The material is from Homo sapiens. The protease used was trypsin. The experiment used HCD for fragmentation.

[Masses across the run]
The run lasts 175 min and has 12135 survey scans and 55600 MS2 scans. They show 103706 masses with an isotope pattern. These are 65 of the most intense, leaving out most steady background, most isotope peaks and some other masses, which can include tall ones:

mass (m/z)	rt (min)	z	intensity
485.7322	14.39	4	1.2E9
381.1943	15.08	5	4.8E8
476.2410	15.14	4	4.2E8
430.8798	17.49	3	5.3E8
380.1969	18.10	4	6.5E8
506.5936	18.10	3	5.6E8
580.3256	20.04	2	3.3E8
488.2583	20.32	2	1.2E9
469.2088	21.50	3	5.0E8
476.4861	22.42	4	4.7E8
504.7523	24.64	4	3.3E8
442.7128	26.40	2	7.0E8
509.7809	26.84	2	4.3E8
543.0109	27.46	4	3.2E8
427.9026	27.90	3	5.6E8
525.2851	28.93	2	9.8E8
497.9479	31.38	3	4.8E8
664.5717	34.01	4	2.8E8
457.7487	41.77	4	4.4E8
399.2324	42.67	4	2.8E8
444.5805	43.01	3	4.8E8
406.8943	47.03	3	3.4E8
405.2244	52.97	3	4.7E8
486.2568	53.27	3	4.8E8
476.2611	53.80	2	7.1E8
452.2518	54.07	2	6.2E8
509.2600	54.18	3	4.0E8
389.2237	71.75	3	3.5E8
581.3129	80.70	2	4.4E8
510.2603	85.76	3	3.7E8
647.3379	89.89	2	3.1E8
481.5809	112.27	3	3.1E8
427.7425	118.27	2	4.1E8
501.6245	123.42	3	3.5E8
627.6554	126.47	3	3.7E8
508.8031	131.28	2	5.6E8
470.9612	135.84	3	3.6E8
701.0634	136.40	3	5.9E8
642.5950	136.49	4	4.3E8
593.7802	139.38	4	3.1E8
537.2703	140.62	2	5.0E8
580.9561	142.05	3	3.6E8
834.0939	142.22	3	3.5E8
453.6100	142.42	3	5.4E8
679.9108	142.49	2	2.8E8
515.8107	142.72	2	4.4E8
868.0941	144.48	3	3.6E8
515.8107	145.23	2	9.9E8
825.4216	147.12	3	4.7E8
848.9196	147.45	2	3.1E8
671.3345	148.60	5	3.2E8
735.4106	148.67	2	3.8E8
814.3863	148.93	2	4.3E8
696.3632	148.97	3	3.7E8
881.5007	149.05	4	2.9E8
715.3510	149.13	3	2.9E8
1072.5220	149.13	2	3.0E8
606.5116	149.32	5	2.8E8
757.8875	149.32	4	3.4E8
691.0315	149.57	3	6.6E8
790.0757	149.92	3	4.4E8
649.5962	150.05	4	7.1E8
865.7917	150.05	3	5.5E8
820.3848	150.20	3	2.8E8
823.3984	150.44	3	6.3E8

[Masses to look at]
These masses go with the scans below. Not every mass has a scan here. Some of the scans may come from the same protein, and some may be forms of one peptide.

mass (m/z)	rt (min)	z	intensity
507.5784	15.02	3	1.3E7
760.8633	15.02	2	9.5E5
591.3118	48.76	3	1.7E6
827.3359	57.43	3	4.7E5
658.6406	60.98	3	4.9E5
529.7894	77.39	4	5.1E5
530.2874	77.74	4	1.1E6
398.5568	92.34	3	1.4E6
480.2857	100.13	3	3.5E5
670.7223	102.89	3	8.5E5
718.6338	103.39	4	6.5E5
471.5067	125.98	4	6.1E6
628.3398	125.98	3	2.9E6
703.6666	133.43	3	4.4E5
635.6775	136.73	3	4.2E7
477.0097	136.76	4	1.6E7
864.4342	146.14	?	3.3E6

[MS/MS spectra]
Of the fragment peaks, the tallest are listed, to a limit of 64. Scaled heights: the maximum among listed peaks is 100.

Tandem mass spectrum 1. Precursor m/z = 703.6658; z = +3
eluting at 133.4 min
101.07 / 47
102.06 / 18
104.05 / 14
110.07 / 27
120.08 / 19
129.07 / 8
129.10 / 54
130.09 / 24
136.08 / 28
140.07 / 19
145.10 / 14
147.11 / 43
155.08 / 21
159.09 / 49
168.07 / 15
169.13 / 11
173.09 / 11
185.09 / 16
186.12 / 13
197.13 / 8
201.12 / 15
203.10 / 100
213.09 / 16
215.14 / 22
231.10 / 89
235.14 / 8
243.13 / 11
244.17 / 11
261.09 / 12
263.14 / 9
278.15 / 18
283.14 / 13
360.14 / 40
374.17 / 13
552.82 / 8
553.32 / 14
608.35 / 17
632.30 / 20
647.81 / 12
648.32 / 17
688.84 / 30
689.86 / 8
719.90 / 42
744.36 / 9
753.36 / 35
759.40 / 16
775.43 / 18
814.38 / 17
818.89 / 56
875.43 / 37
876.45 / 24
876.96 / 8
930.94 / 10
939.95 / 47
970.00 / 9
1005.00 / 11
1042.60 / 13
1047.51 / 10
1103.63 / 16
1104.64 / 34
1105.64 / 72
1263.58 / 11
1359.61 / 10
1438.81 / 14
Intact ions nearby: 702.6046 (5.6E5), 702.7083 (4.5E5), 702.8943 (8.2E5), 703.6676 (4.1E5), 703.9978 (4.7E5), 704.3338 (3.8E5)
Top candidate: TEELMELTDEQRNELMK - secure
Interpreted peaks:
101.07 / 47 "immonium Q"
102.06 / 18 "immonium E"
104.05 / 14 "immonium M"
110.07 / 27 "n/a"
120.08 / 19 "n/a"
129.07 / 8 "n/a"
129.10 / 54 "y1-H2O"
130.09 / 24 "y1-NH3"
136.08 / 28 "n/a"
140.07 / 19 "n/a"
145.10 / 14 "n/a"
147.11 / 43 "y1"
155.08 / 21 "n/a"
159.09 / 49 "n/a"
168.07 / 15 "n/a"
169.13 / 11 "n/a"
173.09 / 11 "n/a"
185.09 / 16 "n/a"
186.12 / 13 "n/a"
197.13 / 8 "internal LT-H2O"
201.12 / 15 "n/a"
203.10 / 100 "a2"
213.09 / 16 "b2-H2O"
215.14 / 22 "internal LT"
231.10 / 89 "b2"
235.14 / 8 "n/a"
243.13 / 11 "internal EL"
244.17 / 11 "n/a"
261.09 / 12 "internal ME"
263.14 / 9 "n/a"
278.15 / 18 "y2"
283.14 / 13 "n/a"
360.14 / 40 "b3"
374.17 / 13 "internal ELM"
552.82 / 8 "n/a"
553.32 / 14 "n/a"
608.35 / 17 "n/a"
632.30 / 20 "y10²⁺"
647.81 / 12 "n/a"
648.32 / 17 "n/a"
688.84 / 30 "y11²⁺"
689.86 / 8 "n/a"
719.90 / 42 "n/a"
744.36 / 9 "y12-H2O²⁺"
753.36 / 35 "y12²⁺"
759.40 / 16 "n/a"
775.43 / 18 "n/a"
814.38 / 17 "n/a"
818.89 / 56 "y13²⁺"
875.43 / 37 "y14²⁺"
876.45 / 24 "n/a"
876.96 / 8 "n/a"
930.94 / 10 "y15-H2O²⁺"
939.95 / 47 "y15²⁺"
970.00 / 9 "n/a"
1005.00 / 11 "n/a"
1042.60 / 13 "n/a"
1047.51 / 10 "n/a"
1103.63 / 16 "n/a"
1104.64 / 34 "n/a"
1105.64 / 72 "n/a"
1263.58 / 11 "n/a"
1359.61 / 10 "n/a"
1438.81 / 14 "n/a"

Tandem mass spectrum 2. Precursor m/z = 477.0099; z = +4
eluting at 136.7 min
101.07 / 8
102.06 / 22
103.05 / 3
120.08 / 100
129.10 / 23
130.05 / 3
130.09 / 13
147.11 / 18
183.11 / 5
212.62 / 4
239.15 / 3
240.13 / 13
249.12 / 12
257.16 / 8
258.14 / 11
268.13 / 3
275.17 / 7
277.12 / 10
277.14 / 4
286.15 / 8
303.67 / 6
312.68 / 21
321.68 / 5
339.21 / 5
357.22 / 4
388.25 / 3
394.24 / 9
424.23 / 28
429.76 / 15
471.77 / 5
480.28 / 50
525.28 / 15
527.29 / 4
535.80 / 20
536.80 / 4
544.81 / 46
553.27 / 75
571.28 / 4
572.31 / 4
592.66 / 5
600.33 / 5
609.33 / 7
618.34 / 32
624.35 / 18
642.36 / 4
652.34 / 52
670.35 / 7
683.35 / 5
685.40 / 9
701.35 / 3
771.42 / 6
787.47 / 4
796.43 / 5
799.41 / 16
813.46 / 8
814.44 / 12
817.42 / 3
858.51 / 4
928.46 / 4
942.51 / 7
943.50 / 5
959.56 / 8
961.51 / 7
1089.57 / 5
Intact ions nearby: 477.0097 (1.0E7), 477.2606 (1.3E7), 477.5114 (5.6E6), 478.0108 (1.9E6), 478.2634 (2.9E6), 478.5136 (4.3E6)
Top candidate: EGVREVFETATRAALQK - secure
Interpreted peaks:
101.07 / 8 "immonium Q"
102.06 / 22 "a1"
103.05 / 3 "n/a"
120.08 / 100 "immonium F"
129.10 / 23 "y1-H2O"
130.05 / 3 "n/a"
130.09 / 13 "y1-NH3"
147.11 / 18 "y1"
183.11 / 5 "n/a"
212.62 / 4 "b4-H2O²⁺"
239.15 / 3 "n/a"
240.13 / 13 "n/a"
249.12 / 12 "n/a"
257.16 / 8 "y2-H2O"
258.14 / 11 "a3"
268.13 / 3 "b3-H2O"
275.17 / 7 "y2"
277.12 / 10 "n/a"
277.14 / 4 "b5-H2O²⁺"
286.15 / 8 "internal RE"
303.67 / 6 "n/a"
312.68 / 21 "n/a"
321.68 / 5 "n/a"
339.21 / 5 "n/a"
357.22 / 4 "n/a"
388.25 / 3 "y3"
394.24 / 9 "y7²⁺"
424.23 / 28 "b4-H2O"
429.76 / 15 "y8²⁺"
471.77 / 5 "y9-NH3²⁺"
480.28 / 50 "y9²⁺"
525.28 / 15 "n/a"
527.29 / 4 "n/a"
535.80 / 20 "y10-H2O²⁺"
536.80 / 4 "n/a"
544.81 / 46 "y10²⁺"
553.27 / 75 "b5-H2O"
571.28 / 4 "b5"
572.31 / 4 "n/a"
592.66 / 5 "y16³⁺"
600.33 / 5 "n/a"
609.33 / 7 "y11-H2O²⁺"
618.34 / 32 "y11²⁺"
624.35 / 18 "n/a"
642.36 / 4 "a6"
652.34 / 52 "b6-H2O"
670.35 / 7 "b6"
683.35 / 5 "n/a"
685.40 / 9 "n/a"
701.35 / 3 "n/a"
771.42 / 6 "n/a"
787.47 / 4 "n/a"
796.43 / 5 "n/a"
799.41 / 16 "b7-H2O"
813.46 / 8 "n/a"
814.44 / 12 "n/a"
817.42 / 3 "b7"
858.51 / 4 "y8"
928.46 / 4 "b8-H2O"
942.51 / 7 "n/a"
943.50 / 5 "n/a"
959.56 / 8 "y9"
961.51 / 7 "n/a"
1089.57 / 5 "n/a"

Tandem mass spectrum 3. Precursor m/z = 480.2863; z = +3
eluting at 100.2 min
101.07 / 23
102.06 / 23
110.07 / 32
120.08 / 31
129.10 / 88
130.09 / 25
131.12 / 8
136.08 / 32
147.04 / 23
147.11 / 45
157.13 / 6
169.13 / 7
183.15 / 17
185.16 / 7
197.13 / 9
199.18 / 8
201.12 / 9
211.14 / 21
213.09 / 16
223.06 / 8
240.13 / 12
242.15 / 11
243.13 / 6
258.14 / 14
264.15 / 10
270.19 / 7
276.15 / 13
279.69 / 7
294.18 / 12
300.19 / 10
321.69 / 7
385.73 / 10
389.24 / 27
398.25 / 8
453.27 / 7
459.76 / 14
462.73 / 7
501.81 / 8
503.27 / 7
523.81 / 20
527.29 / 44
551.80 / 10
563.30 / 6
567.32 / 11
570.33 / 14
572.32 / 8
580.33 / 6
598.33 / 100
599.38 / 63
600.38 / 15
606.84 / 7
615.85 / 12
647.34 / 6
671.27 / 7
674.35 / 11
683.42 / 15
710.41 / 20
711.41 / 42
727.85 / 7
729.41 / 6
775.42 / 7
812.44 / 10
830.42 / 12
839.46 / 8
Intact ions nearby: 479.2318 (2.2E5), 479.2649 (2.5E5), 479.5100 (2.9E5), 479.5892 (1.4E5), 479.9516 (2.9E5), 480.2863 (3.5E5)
Top candidate: RLQEALQPILEK with an M+1 precursor - secure
Interpreted peaks:
101.07 / 23 "immonium Q"
102.06 / 23 "immonium E"
110.07 / 32 "n/a"
120.08 / 31 "n/a"
129.10 / 88 "y1-H2O"
130.09 / 25 "y1-NH3"
131.12 / 8 "n/a"
136.08 / 32 "n/a"
147.04 / 23 "n/a"
147.11 / 45 "y1"
157.13 / 6 "n/a"
169.13 / 7 "n/a"
183.15 / 17 "internal PI-CO"
185.16 / 7 "n/a"
197.13 / 9 "n/a"
199.18 / 8 "n/a"
201.12 / 9 "n/a"
211.14 / 21 "internal PI"
213.09 / 16 "n/a"
223.06 / 8 "n/a"
240.13 / 12 "n/a"
242.15 / 11 "internal LQ"
243.13 / 6 "internal LE"
258.14 / 14 "y2-H2O"
264.15 / 10 "b4²⁺"
270.19 / 7 "b2"
276.15 / 13 "y2"
279.69 / 7 "n/a"
294.18 / 12 "n/a"
300.19 / 10 "y5²⁺"
321.69 / 7 "n/a"
385.73 / 10 "n/a"
389.24 / 27 "y3"
398.25 / 8 "b3"
453.27 / 7 "internal PILE"
459.76 / 14 "b8-H2O²⁺"
462.73 / 7 "n/a"
501.81 / 8 "n/a"
503.27 / 7 "n/a"
523.81 / 20 "n/a"
527.29 / 44 "b4"
551.80 / 10 "n/a"
563.30 / 6 "n/a"
567.32 / 11 "n/a"
570.33 / 14 "a5"
572.32 / 8 "n/a"
580.33 / 6 "n/a"
598.33 / 100 "b5"
599.38 / 63 "n/a"
600.38 / 15 "n/a"
606.84 / 7 "n/a"
615.85 / 12 "n/a"
647.34 / 6 "n/a"
671.27 / 7 "n/a"
674.35 / 11 "n/a"
683.42 / 15 "a6"
710.41 / 20 "y6-NH3"
711.41 / 42 "b6"
727.85 / 7 "n/a"
729.41 / 6 "n/a"
775.42 / 7 "n/a"
812.44 / 10 "n/a"
830.42 / 12 "n/a"
839.46 / 8 "b7"

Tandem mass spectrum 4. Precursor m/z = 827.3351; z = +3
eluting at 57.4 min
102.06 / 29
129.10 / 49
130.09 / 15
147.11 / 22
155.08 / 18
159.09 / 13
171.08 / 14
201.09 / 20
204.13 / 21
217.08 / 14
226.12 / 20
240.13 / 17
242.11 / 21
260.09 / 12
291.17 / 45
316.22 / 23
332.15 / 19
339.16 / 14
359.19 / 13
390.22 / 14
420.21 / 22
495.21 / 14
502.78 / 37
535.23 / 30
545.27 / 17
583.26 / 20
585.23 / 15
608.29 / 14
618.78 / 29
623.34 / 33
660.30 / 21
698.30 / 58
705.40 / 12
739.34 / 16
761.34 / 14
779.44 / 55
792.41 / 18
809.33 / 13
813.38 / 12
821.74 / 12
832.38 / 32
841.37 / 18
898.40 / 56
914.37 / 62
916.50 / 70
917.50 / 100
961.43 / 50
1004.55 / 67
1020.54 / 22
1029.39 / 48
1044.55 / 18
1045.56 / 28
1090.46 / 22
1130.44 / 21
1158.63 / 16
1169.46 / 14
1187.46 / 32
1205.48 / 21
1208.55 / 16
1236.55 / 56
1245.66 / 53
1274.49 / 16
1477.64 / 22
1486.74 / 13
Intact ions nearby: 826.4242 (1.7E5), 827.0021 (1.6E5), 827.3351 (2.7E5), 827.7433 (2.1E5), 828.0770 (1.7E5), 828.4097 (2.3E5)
Top candidate: KETWDTAEEDSGTDSEYDESGK with an M+1 precursor - secure
Interpreted peaks:
102.06 / 29 "immonium E"
129.10 / 49 "y1-H2O"
130.09 / 15 "y1-NH3"
147.11 / 22 "y1"
155.08 / 18 "n/a"
159.09 / 13 "immonium W"
171.08 / 14 "n/a"
201.09 / 20 "n/a"
204.13 / 21 "y2"
217.08 / 14 "n/a"
226.12 / 20 "n/a"
240.13 / 17 "b2-H2O"
242.11 / 21 "n/a"
260.09 / 12 "internal DSG"
291.17 / 45 "y3"
316.22 / 23 "n/a"
332.15 / 19 "n/a"
339.16 / 14 "n/a"
359.19 / 13 "b3"
390.22 / 14 "n/a"
420.21 / 22 "y4"
495.21 / 14 "n/a"
502.78 / 37 "n/a"
535.23 / 30 "y5"
545.27 / 17 "b4"
583.26 / 20 "n/a"
585.23 / 15 "y11-H2O²⁺"
608.29 / 14 "n/a"
618.78 / 29 "n/a"
623.34 / 33 "n/a"
660.30 / 21 "b5"
698.30 / 58 "y6"
705.40 / 12 "n/a"
739.34 / 16 "n/a"
761.34 / 14 "b6"
779.44 / 55 "n/a"
792.41 / 18 "n/a"
809.33 / 13 "y7-H2O"
813.38 / 12 "n/a"
821.74 / 12 "n/a"
832.38 / 32 "b7"
841.37 / 18 "n/a"
898.40 / 56 "n/a"
914.37 / 62 "y8"
916.50 / 70 "n/a"
917.50 / 100 "n/a"
961.43 / 50 "b8"
1004.55 / 67 "n/a"
1020.54 / 22 "n/a"
1029.39 / 48 "y9"
1044.55 / 18 "n/a"
1045.56 / 28 "n/a"
1090.46 / 22 "b9"
1130.44 / 21 "y10"
1158.63 / 16 "n/a"
1169.46 / 14 "y11-H2O"
1187.46 / 32 "y11"
1205.48 / 21 "b10"
1208.55 / 16 "n/a"
1236.55 / 56 "n/a"
1245.66 / 53 "n/a"
1274.49 / 16 "y12"
1477.64 / 22 "n/a"
1486.74 / 13 "n/a"

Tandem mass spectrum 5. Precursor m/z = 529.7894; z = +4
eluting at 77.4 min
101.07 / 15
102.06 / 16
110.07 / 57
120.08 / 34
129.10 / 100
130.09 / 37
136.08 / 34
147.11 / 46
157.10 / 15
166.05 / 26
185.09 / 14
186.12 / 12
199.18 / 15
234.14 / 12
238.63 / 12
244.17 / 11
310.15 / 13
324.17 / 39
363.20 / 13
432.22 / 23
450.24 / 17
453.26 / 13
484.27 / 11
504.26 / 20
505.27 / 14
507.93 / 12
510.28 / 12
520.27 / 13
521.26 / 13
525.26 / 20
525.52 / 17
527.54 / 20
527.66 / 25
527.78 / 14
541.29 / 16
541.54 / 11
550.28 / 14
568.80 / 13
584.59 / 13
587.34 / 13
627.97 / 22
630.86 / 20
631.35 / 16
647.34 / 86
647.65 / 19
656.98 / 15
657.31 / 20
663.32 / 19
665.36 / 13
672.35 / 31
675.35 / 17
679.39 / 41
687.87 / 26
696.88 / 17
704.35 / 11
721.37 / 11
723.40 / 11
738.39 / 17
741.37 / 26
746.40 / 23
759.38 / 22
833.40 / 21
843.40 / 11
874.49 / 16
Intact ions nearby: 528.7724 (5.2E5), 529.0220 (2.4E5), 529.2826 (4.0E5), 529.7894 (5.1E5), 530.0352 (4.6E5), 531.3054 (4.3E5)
Top candidate: ATHPPPASPSSLVKVPSSATGK - secure
Interpreted peaks:
101.07 / 15 "n/a"
102.06 / 16 "n/a"
110.07 / 57 "immonium H"
120.08 / 34 "n/a"
129.10 / 100 "y1-H2O"
130.09 / 37 "y1-NH3"
136.08 / 34 "n/a"
147.11 / 46 "y1"
157.10 / 15 "n/a"
166.05 / 26 "n/a"
185.09 / 14 "n/a"
186.12 / 12 "y2-H2O"
199.18 / 15 "n/a"
234.14 / 12 "n/a"
238.63 / 12 "n/a"
244.17 / 11 "n/a"
310.15 / 13 "b3"
324.17 / 39 "y7²⁺"
363.20 / 13 "internal PPPA"
432.22 / 23 "n/a"
450.24 / 17 "internal PPPAS"
453.26 / 13 "y14³⁺"
484.27 / 11 "internal PSSLV"
504.26 / 20 "b5"
505.27 / 14 "n/a"
507.93 / 12 "n/a"
510.28 / 12 "n/a"
520.27 / 13 "n/a"
521.26 / 13 "n/a"
525.26 / 20 "n/a"
525.52 / 17 "n/a"
527.54 / 20 "n/a"
527.66 / 25 "n/a"
527.78 / 14 "n/a"
541.29 / 16 "n/a"
541.54 / 11 "n/a"
550.28 / 14 "y6"
568.80 / 13 "n/a"
584.59 / 13 "n/a"
587.34 / 13 "y12²⁺"
627.97 / 22 "n/a"
630.86 / 20 "y13²⁺"
631.35 / 16 "n/a"
647.34 / 86 "y7"
647.65 / 19 "n/a"
656.98 / 15 "n/a"
657.31 / 20 "n/a"
663.32 / 19 "n/a"
665.36 / 13 "n/a"
672.35 / 31 "b7"
675.35 / 17 "n/a"
679.39 / 41 "y14²⁺"
687.87 / 26 "n/a"
696.88 / 17 "n/a"
704.35 / 11 "n/a"
721.37 / 11 "n/a"
723.40 / 11 "n/a"
738.39 / 17 "n/a"
741.37 / 26 "b8-H2O"
746.40 / 23 "y8"
759.38 / 22 "b8"
833.40 / 21 "n/a"
843.40 / 11 "n/a"
874.49 / 16 "y9"

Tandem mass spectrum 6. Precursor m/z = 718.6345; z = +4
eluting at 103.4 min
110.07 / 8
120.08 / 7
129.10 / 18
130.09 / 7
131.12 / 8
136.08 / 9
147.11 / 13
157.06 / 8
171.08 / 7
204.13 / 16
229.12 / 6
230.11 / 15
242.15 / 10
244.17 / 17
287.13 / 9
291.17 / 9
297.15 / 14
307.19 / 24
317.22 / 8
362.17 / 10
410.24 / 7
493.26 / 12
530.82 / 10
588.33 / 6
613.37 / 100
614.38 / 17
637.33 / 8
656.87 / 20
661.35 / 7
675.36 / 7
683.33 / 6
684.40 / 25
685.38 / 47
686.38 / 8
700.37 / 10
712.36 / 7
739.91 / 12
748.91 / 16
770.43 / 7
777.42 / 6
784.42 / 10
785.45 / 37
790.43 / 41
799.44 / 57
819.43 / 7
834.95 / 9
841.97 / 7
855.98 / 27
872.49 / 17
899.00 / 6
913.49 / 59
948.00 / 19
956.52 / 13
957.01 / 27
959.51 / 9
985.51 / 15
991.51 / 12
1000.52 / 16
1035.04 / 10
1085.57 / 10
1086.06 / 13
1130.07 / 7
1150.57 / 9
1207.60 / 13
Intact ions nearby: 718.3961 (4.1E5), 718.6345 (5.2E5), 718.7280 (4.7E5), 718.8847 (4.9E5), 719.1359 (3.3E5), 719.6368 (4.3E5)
Top candidate: ELNTLRVTRSAAPSTLDSSSTAPAQLGK - probable
Interpreted peaks:
110.07 / 8 "n/a"
120.08 / 7 "n/a"
129.10 / 18 "y1-H2O"
130.09 / 7 "y1-NH3"
131.12 / 8 "n/a"
136.08 / 9 "n/a"
147.11 / 13 "y1"
157.06 / 8 "n/a"
171.08 / 7 "n/a"
204.13 / 16 "y2"
229.12 / 6 "internal LD"
230.11 / 15 "internal SAA"
242.15 / 10 "internal QL"
244.17 / 17 "n/a"
287.13 / 9 "n/a"
291.17 / 9 "n/a"
297.15 / 14 "internal PAQ"
307.19 / 24 "y6²⁺"
317.22 / 8 "y3"
362.17 / 10 "n/a"
410.24 / 7 "internal PAQL"
493.26 / 12 "n/a"
530.82 / 10 "n/a"
588.33 / 6 "n/a"
613.37 / 100 "y6"
614.38 / 17 "n/a"
637.33 / 8 "n/a"
656.87 / 20 "b12²⁺"
661.35 / 7 "n/a"
675.36 / 7 "n/a"
683.33 / 6 "n/a"
684.40 / 25 "y7"
685.38 / 47 "n/a"
686.38 / 8 "y27⁴⁺"
700.37 / 10 "n/a"
712.36 / 7 "n/a"
739.91 / 12 "b14-H2O²⁺"
748.91 / 16 "b14²⁺"
770.43 / 7 "n/a"
777.42 / 6 "n/a"
784.42 / 10 "n/a"
785.45 / 37 "y8"
790.43 / 41 "b15-H2O²⁺"
799.44 / 57 "b15²⁺"
819.43 / 7 "n/a"
834.95 / 9 "n/a"
841.97 / 7 "n/a"
855.98 / 27 "b16²⁺"
872.49 / 17 "y9"
899.00 / 6 "n/a"
913.49 / 59 "b17²⁺"
948.00 / 19 "b18-H2O²⁺"
956.52 / 13 "n/a"
957.01 / 27 "b18²⁺"
959.51 / 9 "y10"
985.51 / 15 "n/a"
991.51 / 12 "b19-H2O²⁺"
1000.52 / 16 "b19²⁺"
1035.04 / 10 "b20-H2O²⁺"
1085.57 / 10 "b21-H2O²⁺"
1086.06 / 13 "b21-NH3²⁺"
1130.07 / 7 "b22²⁺"
1150.57 / 9 "n/a"
1207.60 / 13 "n/a"

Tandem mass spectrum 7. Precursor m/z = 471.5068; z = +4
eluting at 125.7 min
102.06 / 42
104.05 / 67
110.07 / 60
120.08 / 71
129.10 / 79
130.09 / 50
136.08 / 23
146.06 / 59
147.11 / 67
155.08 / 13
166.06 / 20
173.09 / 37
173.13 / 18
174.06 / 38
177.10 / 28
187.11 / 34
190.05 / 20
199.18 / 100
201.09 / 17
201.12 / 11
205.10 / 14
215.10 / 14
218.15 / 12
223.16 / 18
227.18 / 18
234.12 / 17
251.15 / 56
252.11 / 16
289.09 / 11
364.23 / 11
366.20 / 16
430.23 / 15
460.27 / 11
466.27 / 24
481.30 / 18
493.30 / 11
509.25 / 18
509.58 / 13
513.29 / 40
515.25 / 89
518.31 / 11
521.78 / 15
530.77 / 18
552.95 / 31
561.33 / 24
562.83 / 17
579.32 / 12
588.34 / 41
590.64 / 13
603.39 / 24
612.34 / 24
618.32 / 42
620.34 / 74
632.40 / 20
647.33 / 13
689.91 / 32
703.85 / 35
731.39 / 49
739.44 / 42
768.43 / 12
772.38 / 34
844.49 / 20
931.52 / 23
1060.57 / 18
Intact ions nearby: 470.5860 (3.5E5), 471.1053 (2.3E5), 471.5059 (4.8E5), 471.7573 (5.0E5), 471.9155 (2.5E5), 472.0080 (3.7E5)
Top candidate: IILHNTMESLLERGEK - secure
Interpreted peaks:
102.06 / 42 "immonium E"
104.05 / 67 "immonium M"
110.07 / 60 "immonium H"
120.08 / 71 "n/a"
129.10 / 79 "y1-H2O"
130.09 / 50 "y1-NH3"
136.08 / 23 "n/a"
146.06 / 59 "n/a"
147.11 / 67 "y1"
155.08 / 13 "n/a"
166.06 / 20 "n/a"
173.09 / 37 "n/a"
173.13 / 18 "n/a"
174.06 / 38 "n/a"
177.10 / 28 "n/a"
187.11 / 34 "n/a"
190.05 / 20 "n/a"
199.18 / 100 "a2"
201.09 / 17 "n/a"
201.12 / 11 "n/a"
205.10 / 14 "n/a"
215.10 / 14 "n/a"
218.15 / 12 "n/a"
223.16 / 18 "n/a"
227.18 / 18 "b2"
234.12 / 17 "n/a"
251.15 / 56 "n/a"
252.11 / 16 "n/a"
289.09 / 11 "n/a"
364.23 / 11 "internal ILH"
366.20 / 16 "y6²⁺"
430.23 / 15 "n/a"
460.27 / 11 "n/a"
466.27 / 24 "y8²⁺"
481.30 / 18 "n/a"
493.30 / 11 "n/a"
509.25 / 18 "n/a"
509.58 / 13 "n/a"
513.29 / 40 "n/a"
515.25 / 89 "y13³⁺"
518.31 / 11 "n/a"
521.78 / 15 "y9-H2O²⁺"
530.77 / 18 "n/a"
552.95 / 31 "y14³⁺"
561.33 / 24 "n/a"
562.83 / 17 "n/a"
579.32 / 12 "n/a"
588.34 / 41 "n/a"
590.64 / 13 "y15³⁺"
603.39 / 24 "n/a"
612.34 / 24 "n/a"
618.32 / 42 "y5"
620.34 / 74 "n/a"
632.40 / 20 "n/a"
647.33 / 13 "n/a"
689.91 / 32 "n/a"
703.85 / 35 "y12²⁺"
731.39 / 49 "y6"
739.44 / 42 "n/a"
768.43 / 12 "n/a"
772.38 / 34 "y13²⁺"
844.49 / 20 "y7"
931.52 / 23 "y8"
1060.57 / 18 "y9"

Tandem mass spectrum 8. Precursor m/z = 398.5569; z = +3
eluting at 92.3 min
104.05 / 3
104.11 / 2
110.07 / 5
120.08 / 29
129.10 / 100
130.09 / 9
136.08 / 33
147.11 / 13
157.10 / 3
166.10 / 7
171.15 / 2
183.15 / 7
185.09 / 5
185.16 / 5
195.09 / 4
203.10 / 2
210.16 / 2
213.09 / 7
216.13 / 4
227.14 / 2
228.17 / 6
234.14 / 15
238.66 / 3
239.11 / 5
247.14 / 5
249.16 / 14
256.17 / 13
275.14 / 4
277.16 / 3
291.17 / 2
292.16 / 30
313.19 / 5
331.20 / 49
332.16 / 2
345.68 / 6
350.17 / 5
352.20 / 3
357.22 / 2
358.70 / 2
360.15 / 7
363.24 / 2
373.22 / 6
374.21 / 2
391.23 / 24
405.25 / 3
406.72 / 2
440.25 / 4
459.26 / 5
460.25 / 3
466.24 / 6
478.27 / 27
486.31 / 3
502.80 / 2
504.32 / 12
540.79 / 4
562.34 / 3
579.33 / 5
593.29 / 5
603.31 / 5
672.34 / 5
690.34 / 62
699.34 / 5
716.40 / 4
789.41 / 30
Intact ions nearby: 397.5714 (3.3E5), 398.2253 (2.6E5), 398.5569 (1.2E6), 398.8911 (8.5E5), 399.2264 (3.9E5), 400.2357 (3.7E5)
Top candidate: LYKVPDFPSK - secure
Interpreted peaks:
104.05 / 3 "n/a"
104.11 / 2 "n/a"
110.07 / 5 "n/a"
120.08 / 29 "immonium F"
129.10 / 100 "y1-H2O"
130.09 / 9 "y1-NH3"
136.08 / 33 "immonium Y"
147.11 / 13 "y1"
157.10 / 3 "y3-H2O²⁺"
166.10 / 7 "y3²⁺"
171.15 / 2 "n/a"
183.15 / 7 "n/a"
185.09 / 5 "internal PS"
185.16 / 5 "n/a"
195.09 / 4 "n/a"
203.10 / 2 "n/a"
210.16 / 2 "n/a"
213.09 / 7 "internal PD"
216.13 / 4 "y2-H2O"
227.14 / 2 "n/a"
228.17 / 6 "internal KV"
234.14 / 15 "y2"
238.66 / 3 "n/a"
239.11 / 5 "n/a"
247.14 / 5 "n/a"
249.16 / 14 "a2"
256.17 / 13 "n/a"
275.14 / 4 "n/a"
277.16 / 3 "b2"
291.17 / 2 "n/a"
292.16 / 30 "internal YK"
313.19 / 5 "y3-H2O"
331.20 / 49 "y3"
332.16 / 2 "internal FPS"
345.68 / 6 "y6²⁺"
350.17 / 5 "n/a"
352.20 / 3 "n/a"
357.22 / 2 "n/a"
358.70 / 2 "b6²⁺"
360.15 / 7 "internal PDF"
363.24 / 2 "n/a"
373.22 / 6 "n/a"
374.21 / 2 "n/a"
391.23 / 24 "internal YKV"
405.25 / 3 "b3"
406.72 / 2 "n/a"
440.25 / 4 "internal KVPD"
459.26 / 5 "n/a"
460.25 / 3 "y4-H2O"
466.24 / 6 "n/a"
478.27 / 27 "y4"
486.31 / 3 "b4-H2O"
502.80 / 2 "n/a"
504.32 / 12 "b4"
540.79 / 4 "y9²⁺"
562.34 / 3 "n/a"
579.33 / 5 "n/a"
593.29 / 5 "y5"
603.31 / 5 "n/a"
672.34 / 5 "y6-H2O"
690.34 / 62 "y6"
699.34 / 5 "n/a"
716.40 / 4 "b6"
789.41 / 30 "y7"

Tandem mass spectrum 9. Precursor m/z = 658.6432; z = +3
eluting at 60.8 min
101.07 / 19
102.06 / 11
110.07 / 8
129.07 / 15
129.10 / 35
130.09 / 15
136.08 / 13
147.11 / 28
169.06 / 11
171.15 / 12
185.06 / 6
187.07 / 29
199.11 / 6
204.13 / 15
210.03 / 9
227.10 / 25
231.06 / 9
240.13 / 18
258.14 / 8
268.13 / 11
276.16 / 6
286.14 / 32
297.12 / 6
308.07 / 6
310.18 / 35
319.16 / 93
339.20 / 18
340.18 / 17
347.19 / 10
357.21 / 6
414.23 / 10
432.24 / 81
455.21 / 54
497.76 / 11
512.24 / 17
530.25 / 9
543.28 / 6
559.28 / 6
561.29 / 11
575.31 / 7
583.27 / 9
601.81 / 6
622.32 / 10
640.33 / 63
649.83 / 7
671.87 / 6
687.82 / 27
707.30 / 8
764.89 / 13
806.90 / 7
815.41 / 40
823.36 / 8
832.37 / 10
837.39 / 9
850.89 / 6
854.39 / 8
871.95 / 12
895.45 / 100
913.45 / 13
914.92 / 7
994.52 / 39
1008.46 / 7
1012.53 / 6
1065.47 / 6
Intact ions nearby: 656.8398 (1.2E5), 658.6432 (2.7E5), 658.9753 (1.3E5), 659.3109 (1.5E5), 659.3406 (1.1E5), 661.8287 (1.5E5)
Top candidate: none found

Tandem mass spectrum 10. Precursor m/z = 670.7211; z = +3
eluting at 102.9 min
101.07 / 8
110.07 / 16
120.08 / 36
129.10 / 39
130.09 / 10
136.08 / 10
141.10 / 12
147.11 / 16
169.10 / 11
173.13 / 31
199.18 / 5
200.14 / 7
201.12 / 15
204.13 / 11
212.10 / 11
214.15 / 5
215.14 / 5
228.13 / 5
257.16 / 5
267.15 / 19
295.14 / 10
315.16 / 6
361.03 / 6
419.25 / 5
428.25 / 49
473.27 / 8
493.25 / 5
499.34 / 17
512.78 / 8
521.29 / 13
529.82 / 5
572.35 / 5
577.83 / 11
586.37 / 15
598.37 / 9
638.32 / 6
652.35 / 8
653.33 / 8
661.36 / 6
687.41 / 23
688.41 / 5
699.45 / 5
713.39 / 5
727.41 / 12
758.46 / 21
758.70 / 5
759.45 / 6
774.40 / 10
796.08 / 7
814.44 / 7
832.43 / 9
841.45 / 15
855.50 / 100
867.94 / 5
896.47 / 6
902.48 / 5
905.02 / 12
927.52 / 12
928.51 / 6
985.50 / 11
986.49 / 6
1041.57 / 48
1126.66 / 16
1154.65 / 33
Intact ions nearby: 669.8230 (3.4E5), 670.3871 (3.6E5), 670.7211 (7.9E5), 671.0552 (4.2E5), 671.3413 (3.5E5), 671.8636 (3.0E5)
Top candidate: TVNERITLNLPASTPVRK with an M+1 precursor - secure
Interpreted peaks:
101.07 / 8 "n/a"
110.07 / 16 "n/a"
120.08 / 36 "n/a"
129.10 / 39 "y1-H2O"
130.09 / 10 "y1-NH3"
136.08 / 10 "n/a"
141.10 / 12 "internal PA-CO"
147.11 / 16 "y1"
169.10 / 11 "internal PA"
173.13 / 31 "a2"
199.18 / 5 "n/a"
200.14 / 7 "internal LN-CO"
201.12 / 15 "b2"
204.13 / 11 "n/a"
212.10 / 11 "n/a"
214.15 / 5 "n/a"
215.14 / 5 "internal IT"
228.13 / 5 "internal LN"
257.16 / 5 "n/a"
267.15 / 19 "n/a"
295.14 / 10 "n/a"
315.16 / 6 "b3"
361.03 / 6 "n/a"
419.25 / 5 "y8-H2O²⁺"
428.25 / 49 "y8²⁺"
473.27 / 8 "n/a"
493.25 / 5 "n/a"
499.34 / 17 "y4"
512.78 / 8 "b9-NH3²⁺"
521.29 / 13 "b9²⁺"
529.82 / 5 "n/a"
572.35 / 5 "n/a"
577.83 / 11 "b10²⁺"
586.37 / 15 "n/a"
598.37 / 9 "n/a"
638.32 / 6 "n/a"
652.35 / 8 "n/a"
653.33 / 8 "n/a"
661.36 / 6 "n/a"
687.41 / 23 "y6"
688.41 / 5 "n/a"
699.45 / 5 "n/a"
713.39 / 5 "b6"
727.41 / 12 "n/a"
758.46 / 21 "n/a"
758.70 / 5 "n/a"
759.45 / 6 "n/a"
774.40 / 10 "n/a"
796.08 / 7 "n/a"
814.44 / 7 "b7"
832.43 / 9 "n/a"
841.45 / 15 "n/a"
855.50 / 100 "y8"
867.94 / 5 "n/a"
896.47 / 6 "n/a"
902.48 / 5 "n/a"
905.02 / 12 "y16²⁺"
927.52 / 12 "b8"
928.51 / 6 "n/a"
985.50 / 11 "n/a"
986.49 / 6 "n/a"
1041.57 / 48 "b9"
1126.66 / 16 "a10"
1154.65 / 33 "b10"

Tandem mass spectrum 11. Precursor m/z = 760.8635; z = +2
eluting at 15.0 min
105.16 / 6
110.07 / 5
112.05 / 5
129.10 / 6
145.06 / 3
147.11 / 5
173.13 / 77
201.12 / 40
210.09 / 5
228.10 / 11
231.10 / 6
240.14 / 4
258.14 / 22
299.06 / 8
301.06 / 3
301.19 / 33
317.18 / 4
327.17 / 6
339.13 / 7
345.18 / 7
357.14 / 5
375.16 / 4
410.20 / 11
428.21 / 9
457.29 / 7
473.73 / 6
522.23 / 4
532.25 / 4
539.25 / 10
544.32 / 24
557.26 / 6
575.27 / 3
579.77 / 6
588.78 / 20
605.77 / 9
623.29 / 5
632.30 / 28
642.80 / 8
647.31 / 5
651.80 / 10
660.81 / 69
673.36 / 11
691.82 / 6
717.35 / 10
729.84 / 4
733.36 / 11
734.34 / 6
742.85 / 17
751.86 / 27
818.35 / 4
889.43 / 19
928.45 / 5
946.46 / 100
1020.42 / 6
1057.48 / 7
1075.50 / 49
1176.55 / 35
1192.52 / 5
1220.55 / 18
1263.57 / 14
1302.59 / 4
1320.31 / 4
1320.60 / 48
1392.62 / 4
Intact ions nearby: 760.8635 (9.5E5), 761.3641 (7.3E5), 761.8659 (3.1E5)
Top candidate: SLGSTEGESESRPGK - secure
Interpreted peaks:
105.16 / 6 "n/a"
110.07 / 5 "n/a"
112.05 / 5 "n/a"
129.10 / 6 "y1-H2O"
145.06 / 3 "internal GS"
147.11 / 5 "y1"
173.13 / 77 "a2"
201.12 / 40 "b2"
210.09 / 5 "n/a"
228.10 / 11 "n/a"
231.10 / 6 "internal TE"
240.14 / 4 "b3-H2O"
258.14 / 22 "b3"
299.06 / 8 "n/a"
301.06 / 3 "n/a"
301.19 / 33 "y3"
317.18 / 4 "a4"
327.17 / 6 "b4-H2O"
339.13 / 7 "n/a"
345.18 / 7 "b4"
357.14 / 5 "n/a"
375.16 / 4 "n/a"
410.20 / 11 "n/a"
428.21 / 9 "b5-H2O"
457.29 / 7 "y4"
473.73 / 6 "y9²⁺"
522.23 / 4 "n/a"
532.25 / 4 "n/a"
539.25 / 10 "n/a"
544.32 / 24 "y5"
557.26 / 6 "b6-H2O"
575.27 / 3 "b6"
579.77 / 6 "y11-H2O²⁺"
588.78 / 20 "y11²⁺"
605.77 / 9 "n/a"
623.29 / 5 "y12-H2O²⁺"
632.30 / 28 "b7"
642.80 / 8 "n/a"
647.31 / 5 "n/a"
651.80 / 10 "y13-H2O²⁺"
660.81 / 69 "y13²⁺"
673.36 / 11 "y6"
691.82 / 6 "n/a"
717.35 / 10 "y14²⁺"
729.84 / 4 "n/a"
733.36 / 11 "n/a"
734.34 / 6 "n/a"
742.85 / 17 "n/a"
751.86 / 27 "parent-H2O²⁺"
818.35 / 4 "n/a"
889.43 / 19 "y8"
928.45 / 5 "y9-H2O"
946.46 / 100 "y9"
1020.42 / 6 "n/a"
1057.48 / 7 "y10-H2O"
1075.50 / 49 "y10"
1176.55 / 35 "y11"
1192.52 / 5 "n/a"
1220.55 / 18 "b12"
1263.57 / 14 "y12"
1302.59 / 4 "y13-H2O"
1320.31 / 4 "n/a"
1320.60 / 48 "y13"
1392.62 / 4 "n/a"

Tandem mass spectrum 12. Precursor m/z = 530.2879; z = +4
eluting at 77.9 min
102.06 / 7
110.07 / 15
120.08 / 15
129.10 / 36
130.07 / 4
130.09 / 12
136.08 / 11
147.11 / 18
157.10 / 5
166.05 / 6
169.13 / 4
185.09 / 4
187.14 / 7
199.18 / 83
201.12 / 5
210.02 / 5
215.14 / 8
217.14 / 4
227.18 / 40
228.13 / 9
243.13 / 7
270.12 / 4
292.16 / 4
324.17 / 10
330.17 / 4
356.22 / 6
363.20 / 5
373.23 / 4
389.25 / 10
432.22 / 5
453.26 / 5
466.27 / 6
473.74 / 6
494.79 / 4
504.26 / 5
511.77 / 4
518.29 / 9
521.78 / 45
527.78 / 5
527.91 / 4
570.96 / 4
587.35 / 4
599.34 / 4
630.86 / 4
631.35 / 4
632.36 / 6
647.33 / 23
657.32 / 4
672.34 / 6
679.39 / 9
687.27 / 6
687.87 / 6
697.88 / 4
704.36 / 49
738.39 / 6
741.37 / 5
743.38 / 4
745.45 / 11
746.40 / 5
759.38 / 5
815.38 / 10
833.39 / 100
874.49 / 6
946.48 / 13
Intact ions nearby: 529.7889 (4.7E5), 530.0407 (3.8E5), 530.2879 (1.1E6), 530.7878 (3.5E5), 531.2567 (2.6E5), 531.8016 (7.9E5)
Top candidate: ATHPPPASPSSLVKVPSSATGK with an M+2 precursor - probable
Interpreted peaks:
102.06 / 7 "n/a"
110.07 / 15 "immonium H"
120.08 / 15 "n/a"
129.10 / 36 "y1-H2O"
130.07 / 4 "n/a"
130.09 / 12 "y1-NH3"
136.08 / 11 "n/a"
147.11 / 18 "y1"
157.10 / 5 "n/a"
166.05 / 6 "n/a"
169.13 / 4 "n/a"
185.09 / 4 "n/a"
187.14 / 7 "n/a"
199.18 / 83 "n/a"
201.12 / 5 "n/a"
210.02 / 5 "n/a"
215.14 / 8 "n/a"
217.14 / 4 "n/a"
227.18 / 40 "n/a"
228.13 / 9 "n/a"
243.13 / 7 "n/a"
270.12 / 4 "n/a"
292.16 / 4 "n/a"
324.17 / 10 "y7²⁺"
330.17 / 4 "n/a"
356.22 / 6 "n/a"
363.20 / 5 "n/a"
373.23 / 4 "n/a"
389.25 / 10 "n/a"
432.22 / 5 "n/a"
453.26 / 5 "y14³⁺"
466.27 / 6 "n/a"
473.74 / 6 "n/a"
494.79 / 4 "n/a"
504.26 / 5 "b5"
511.77 / 4 "n/a"
518.29 / 9 "n/a"
521.78 / 45 "n/a"
527.78 / 5 "n/a"
527.91 / 4 "n/a"
570.96 / 4 "n/a"
587.35 / 4 "y12²⁺"
599.34 / 4 "n/a"
630.86 / 4 "y13²⁺"
631.35 / 4 "n/a"
632.36 / 6 "n/a"
647.33 / 23 "y7"
657.32 / 4 "n/a"
672.34 / 6 "b7"
679.39 / 9 "y14²⁺"
687.27 / 6 "n/a"
687.87 / 6 "n/a"
697.88 / 4 "n/a"
704.36 / 49 "n/a"
738.39 / 6 "n/a"
741.37 / 5 "b8-H2O"
743.38 / 4 "n/a"
745.45 / 11 "n/a"
746.40 / 5 "y8"
759.38 / 5 "b8"
815.38 / 10 "n/a"
833.39 / 100 "n/a"
874.49 / 6 "y9"
946.48 / 13 "n/a"

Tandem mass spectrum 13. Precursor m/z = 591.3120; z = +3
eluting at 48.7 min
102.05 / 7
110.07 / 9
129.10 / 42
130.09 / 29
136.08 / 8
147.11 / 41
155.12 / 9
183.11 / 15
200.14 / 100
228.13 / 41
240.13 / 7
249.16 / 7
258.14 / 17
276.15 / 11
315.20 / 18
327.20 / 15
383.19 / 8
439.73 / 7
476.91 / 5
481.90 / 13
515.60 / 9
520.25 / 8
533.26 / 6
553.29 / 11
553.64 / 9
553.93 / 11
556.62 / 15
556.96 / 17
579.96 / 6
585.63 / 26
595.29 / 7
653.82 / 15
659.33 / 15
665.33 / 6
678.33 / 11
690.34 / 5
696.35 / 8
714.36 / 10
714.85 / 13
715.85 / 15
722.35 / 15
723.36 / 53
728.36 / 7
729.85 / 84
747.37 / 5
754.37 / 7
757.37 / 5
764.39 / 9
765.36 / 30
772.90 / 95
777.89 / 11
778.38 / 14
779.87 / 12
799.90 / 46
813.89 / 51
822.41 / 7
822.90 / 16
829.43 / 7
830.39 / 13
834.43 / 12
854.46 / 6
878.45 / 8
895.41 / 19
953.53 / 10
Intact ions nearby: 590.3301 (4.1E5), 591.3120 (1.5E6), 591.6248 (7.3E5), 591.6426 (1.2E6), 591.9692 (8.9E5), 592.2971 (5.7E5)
Top candidate: NLVQKERELEEQEK - secure
Interpreted peaks:
102.05 / 7 "immonium E"
110.07 / 9 "n/a"
129.10 / 42 "y1-H2O"
130.09 / 29 "y1-NH3"
136.08 / 8 "n/a"
147.11 / 41 "y1"
155.12 / 9 "n/a"
183.11 / 15 "n/a"
200.14 / 100 "a2"
228.13 / 41 "b2"
240.13 / 7 "n/a"
249.16 / 7 "n/a"
258.14 / 17 "y2-H2O"
276.15 / 11 "y2"
315.20 / 18 "n/a"
327.20 / 15 "b3"
383.19 / 8 "n/a"
439.73 / 7 "n/a"
476.91 / 5 "n/a"
481.90 / 13 "n/a"
515.60 / 9 "y12³⁺"
520.25 / 8 "n/a"
533.26 / 6 "y4"
553.29 / 11 "y13³⁺"
553.64 / 9 "n/a"
553.93 / 11 "n/a"
556.62 / 15 "n/a"
556.96 / 17 "n/a"
579.96 / 6 "n/a"
585.63 / 26 "parent-NH3³⁺"
595.29 / 7 "y9²⁺"
653.82 / 15 "n/a"
659.33 / 15 "y10²⁺"
665.33 / 6 "n/a"
678.33 / 11 "n/a"
690.34 / 5 "n/a"
696.35 / 8 "n/a"
714.36 / 10 "y11-H2O²⁺"
714.85 / 13 "y11-NH3²⁺"
715.85 / 15 "n/a"
722.35 / 15 "n/a"
723.36 / 53 "y11²⁺"
728.36 / 7 "n/a"
729.85 / 84 "n/a"
747.37 / 5 "n/a"
754.37 / 7 "n/a"
757.37 / 5 "y6-H2O"
764.39 / 9 "y12-NH3²⁺"
765.36 / 30 "n/a"
772.90 / 95 "y12²⁺"
777.89 / 11 "n/a"
778.38 / 14 "n/a"
779.87 / 12 "n/a"
799.90 / 46 "n/a"
813.89 / 51 "n/a"
822.41 / 7 "n/a"
822.90 / 16 "n/a"
829.43 / 7 "y13²⁺"
830.39 / 13 "n/a"
834.43 / 12 "n/a"
854.46 / 6 "n/a"
878.45 / 8 "n/a"
895.41 / 19 "n/a"
953.53 / 10 "n/a"
Apparently also in the isolation window: LTDHGLEEISSC[Carbamidomethyl]RQK, 3+, precursor 591.62. Ions: y5 678.33, y6 765.36, y7 878.45, b8 895.41

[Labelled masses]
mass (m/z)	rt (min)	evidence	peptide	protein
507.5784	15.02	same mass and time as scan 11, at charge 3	SLGSTEGESESRPGK	RGS14
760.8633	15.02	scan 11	SLGSTEGESESRPGK	RGS14
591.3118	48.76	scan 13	NLVQKERELEEQEK	USP47
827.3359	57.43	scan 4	KETWDTAEEDSGTDSEYDESGK with an M+1 precursor	USP47
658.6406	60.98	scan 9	unknown	-
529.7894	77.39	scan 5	ATHPPPASPSSLVKVPSSATGK	RGS14
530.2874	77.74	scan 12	ATHPPPASPSSLVKVPSSATGK with an M+2 precursor	RGS14
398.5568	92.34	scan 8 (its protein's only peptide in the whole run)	LYKVPDFPSK	SNX22 (rests on one peptide)
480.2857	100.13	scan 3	RLQEALQPILEK with an M+1 precursor	RGS14
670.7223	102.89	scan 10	TVNERITLNLPASTPVRK with an M+1 precursor	USP47
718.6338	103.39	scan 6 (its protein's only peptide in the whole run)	ELNTLRVTRSAAPSTLDSSSTAPAQLGK	SRPRB (rests on one peptide)
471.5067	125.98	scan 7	IILHNTMESLLERGEK	YKT6
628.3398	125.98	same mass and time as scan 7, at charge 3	IILHNTMESLLERGEK	YKT6
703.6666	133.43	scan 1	TEELMELTDEQRNELMK	USP47
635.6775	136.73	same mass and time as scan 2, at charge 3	EGVREVFETATRAALQK	RHOB
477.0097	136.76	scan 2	EGVREVFETATRAALQK	RHOB
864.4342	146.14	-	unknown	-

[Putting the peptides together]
- Scans 1, 4, 10 and 13: 4 peptides of Ubiquitin carboxyl-terminal hydrolase 47 (USP47, Q96K76). These scans cover residues 55-72, 584-597, 1003-1024 and 1321-1337 of its 1375 residues.
- Scans 3, 5, 11 and 12: 3 peptides of Regulator of G-protein signaling 14 (RGS14, O43566). These scans cover residues 288-302, 395-406 and 471-492 of its 566 residues.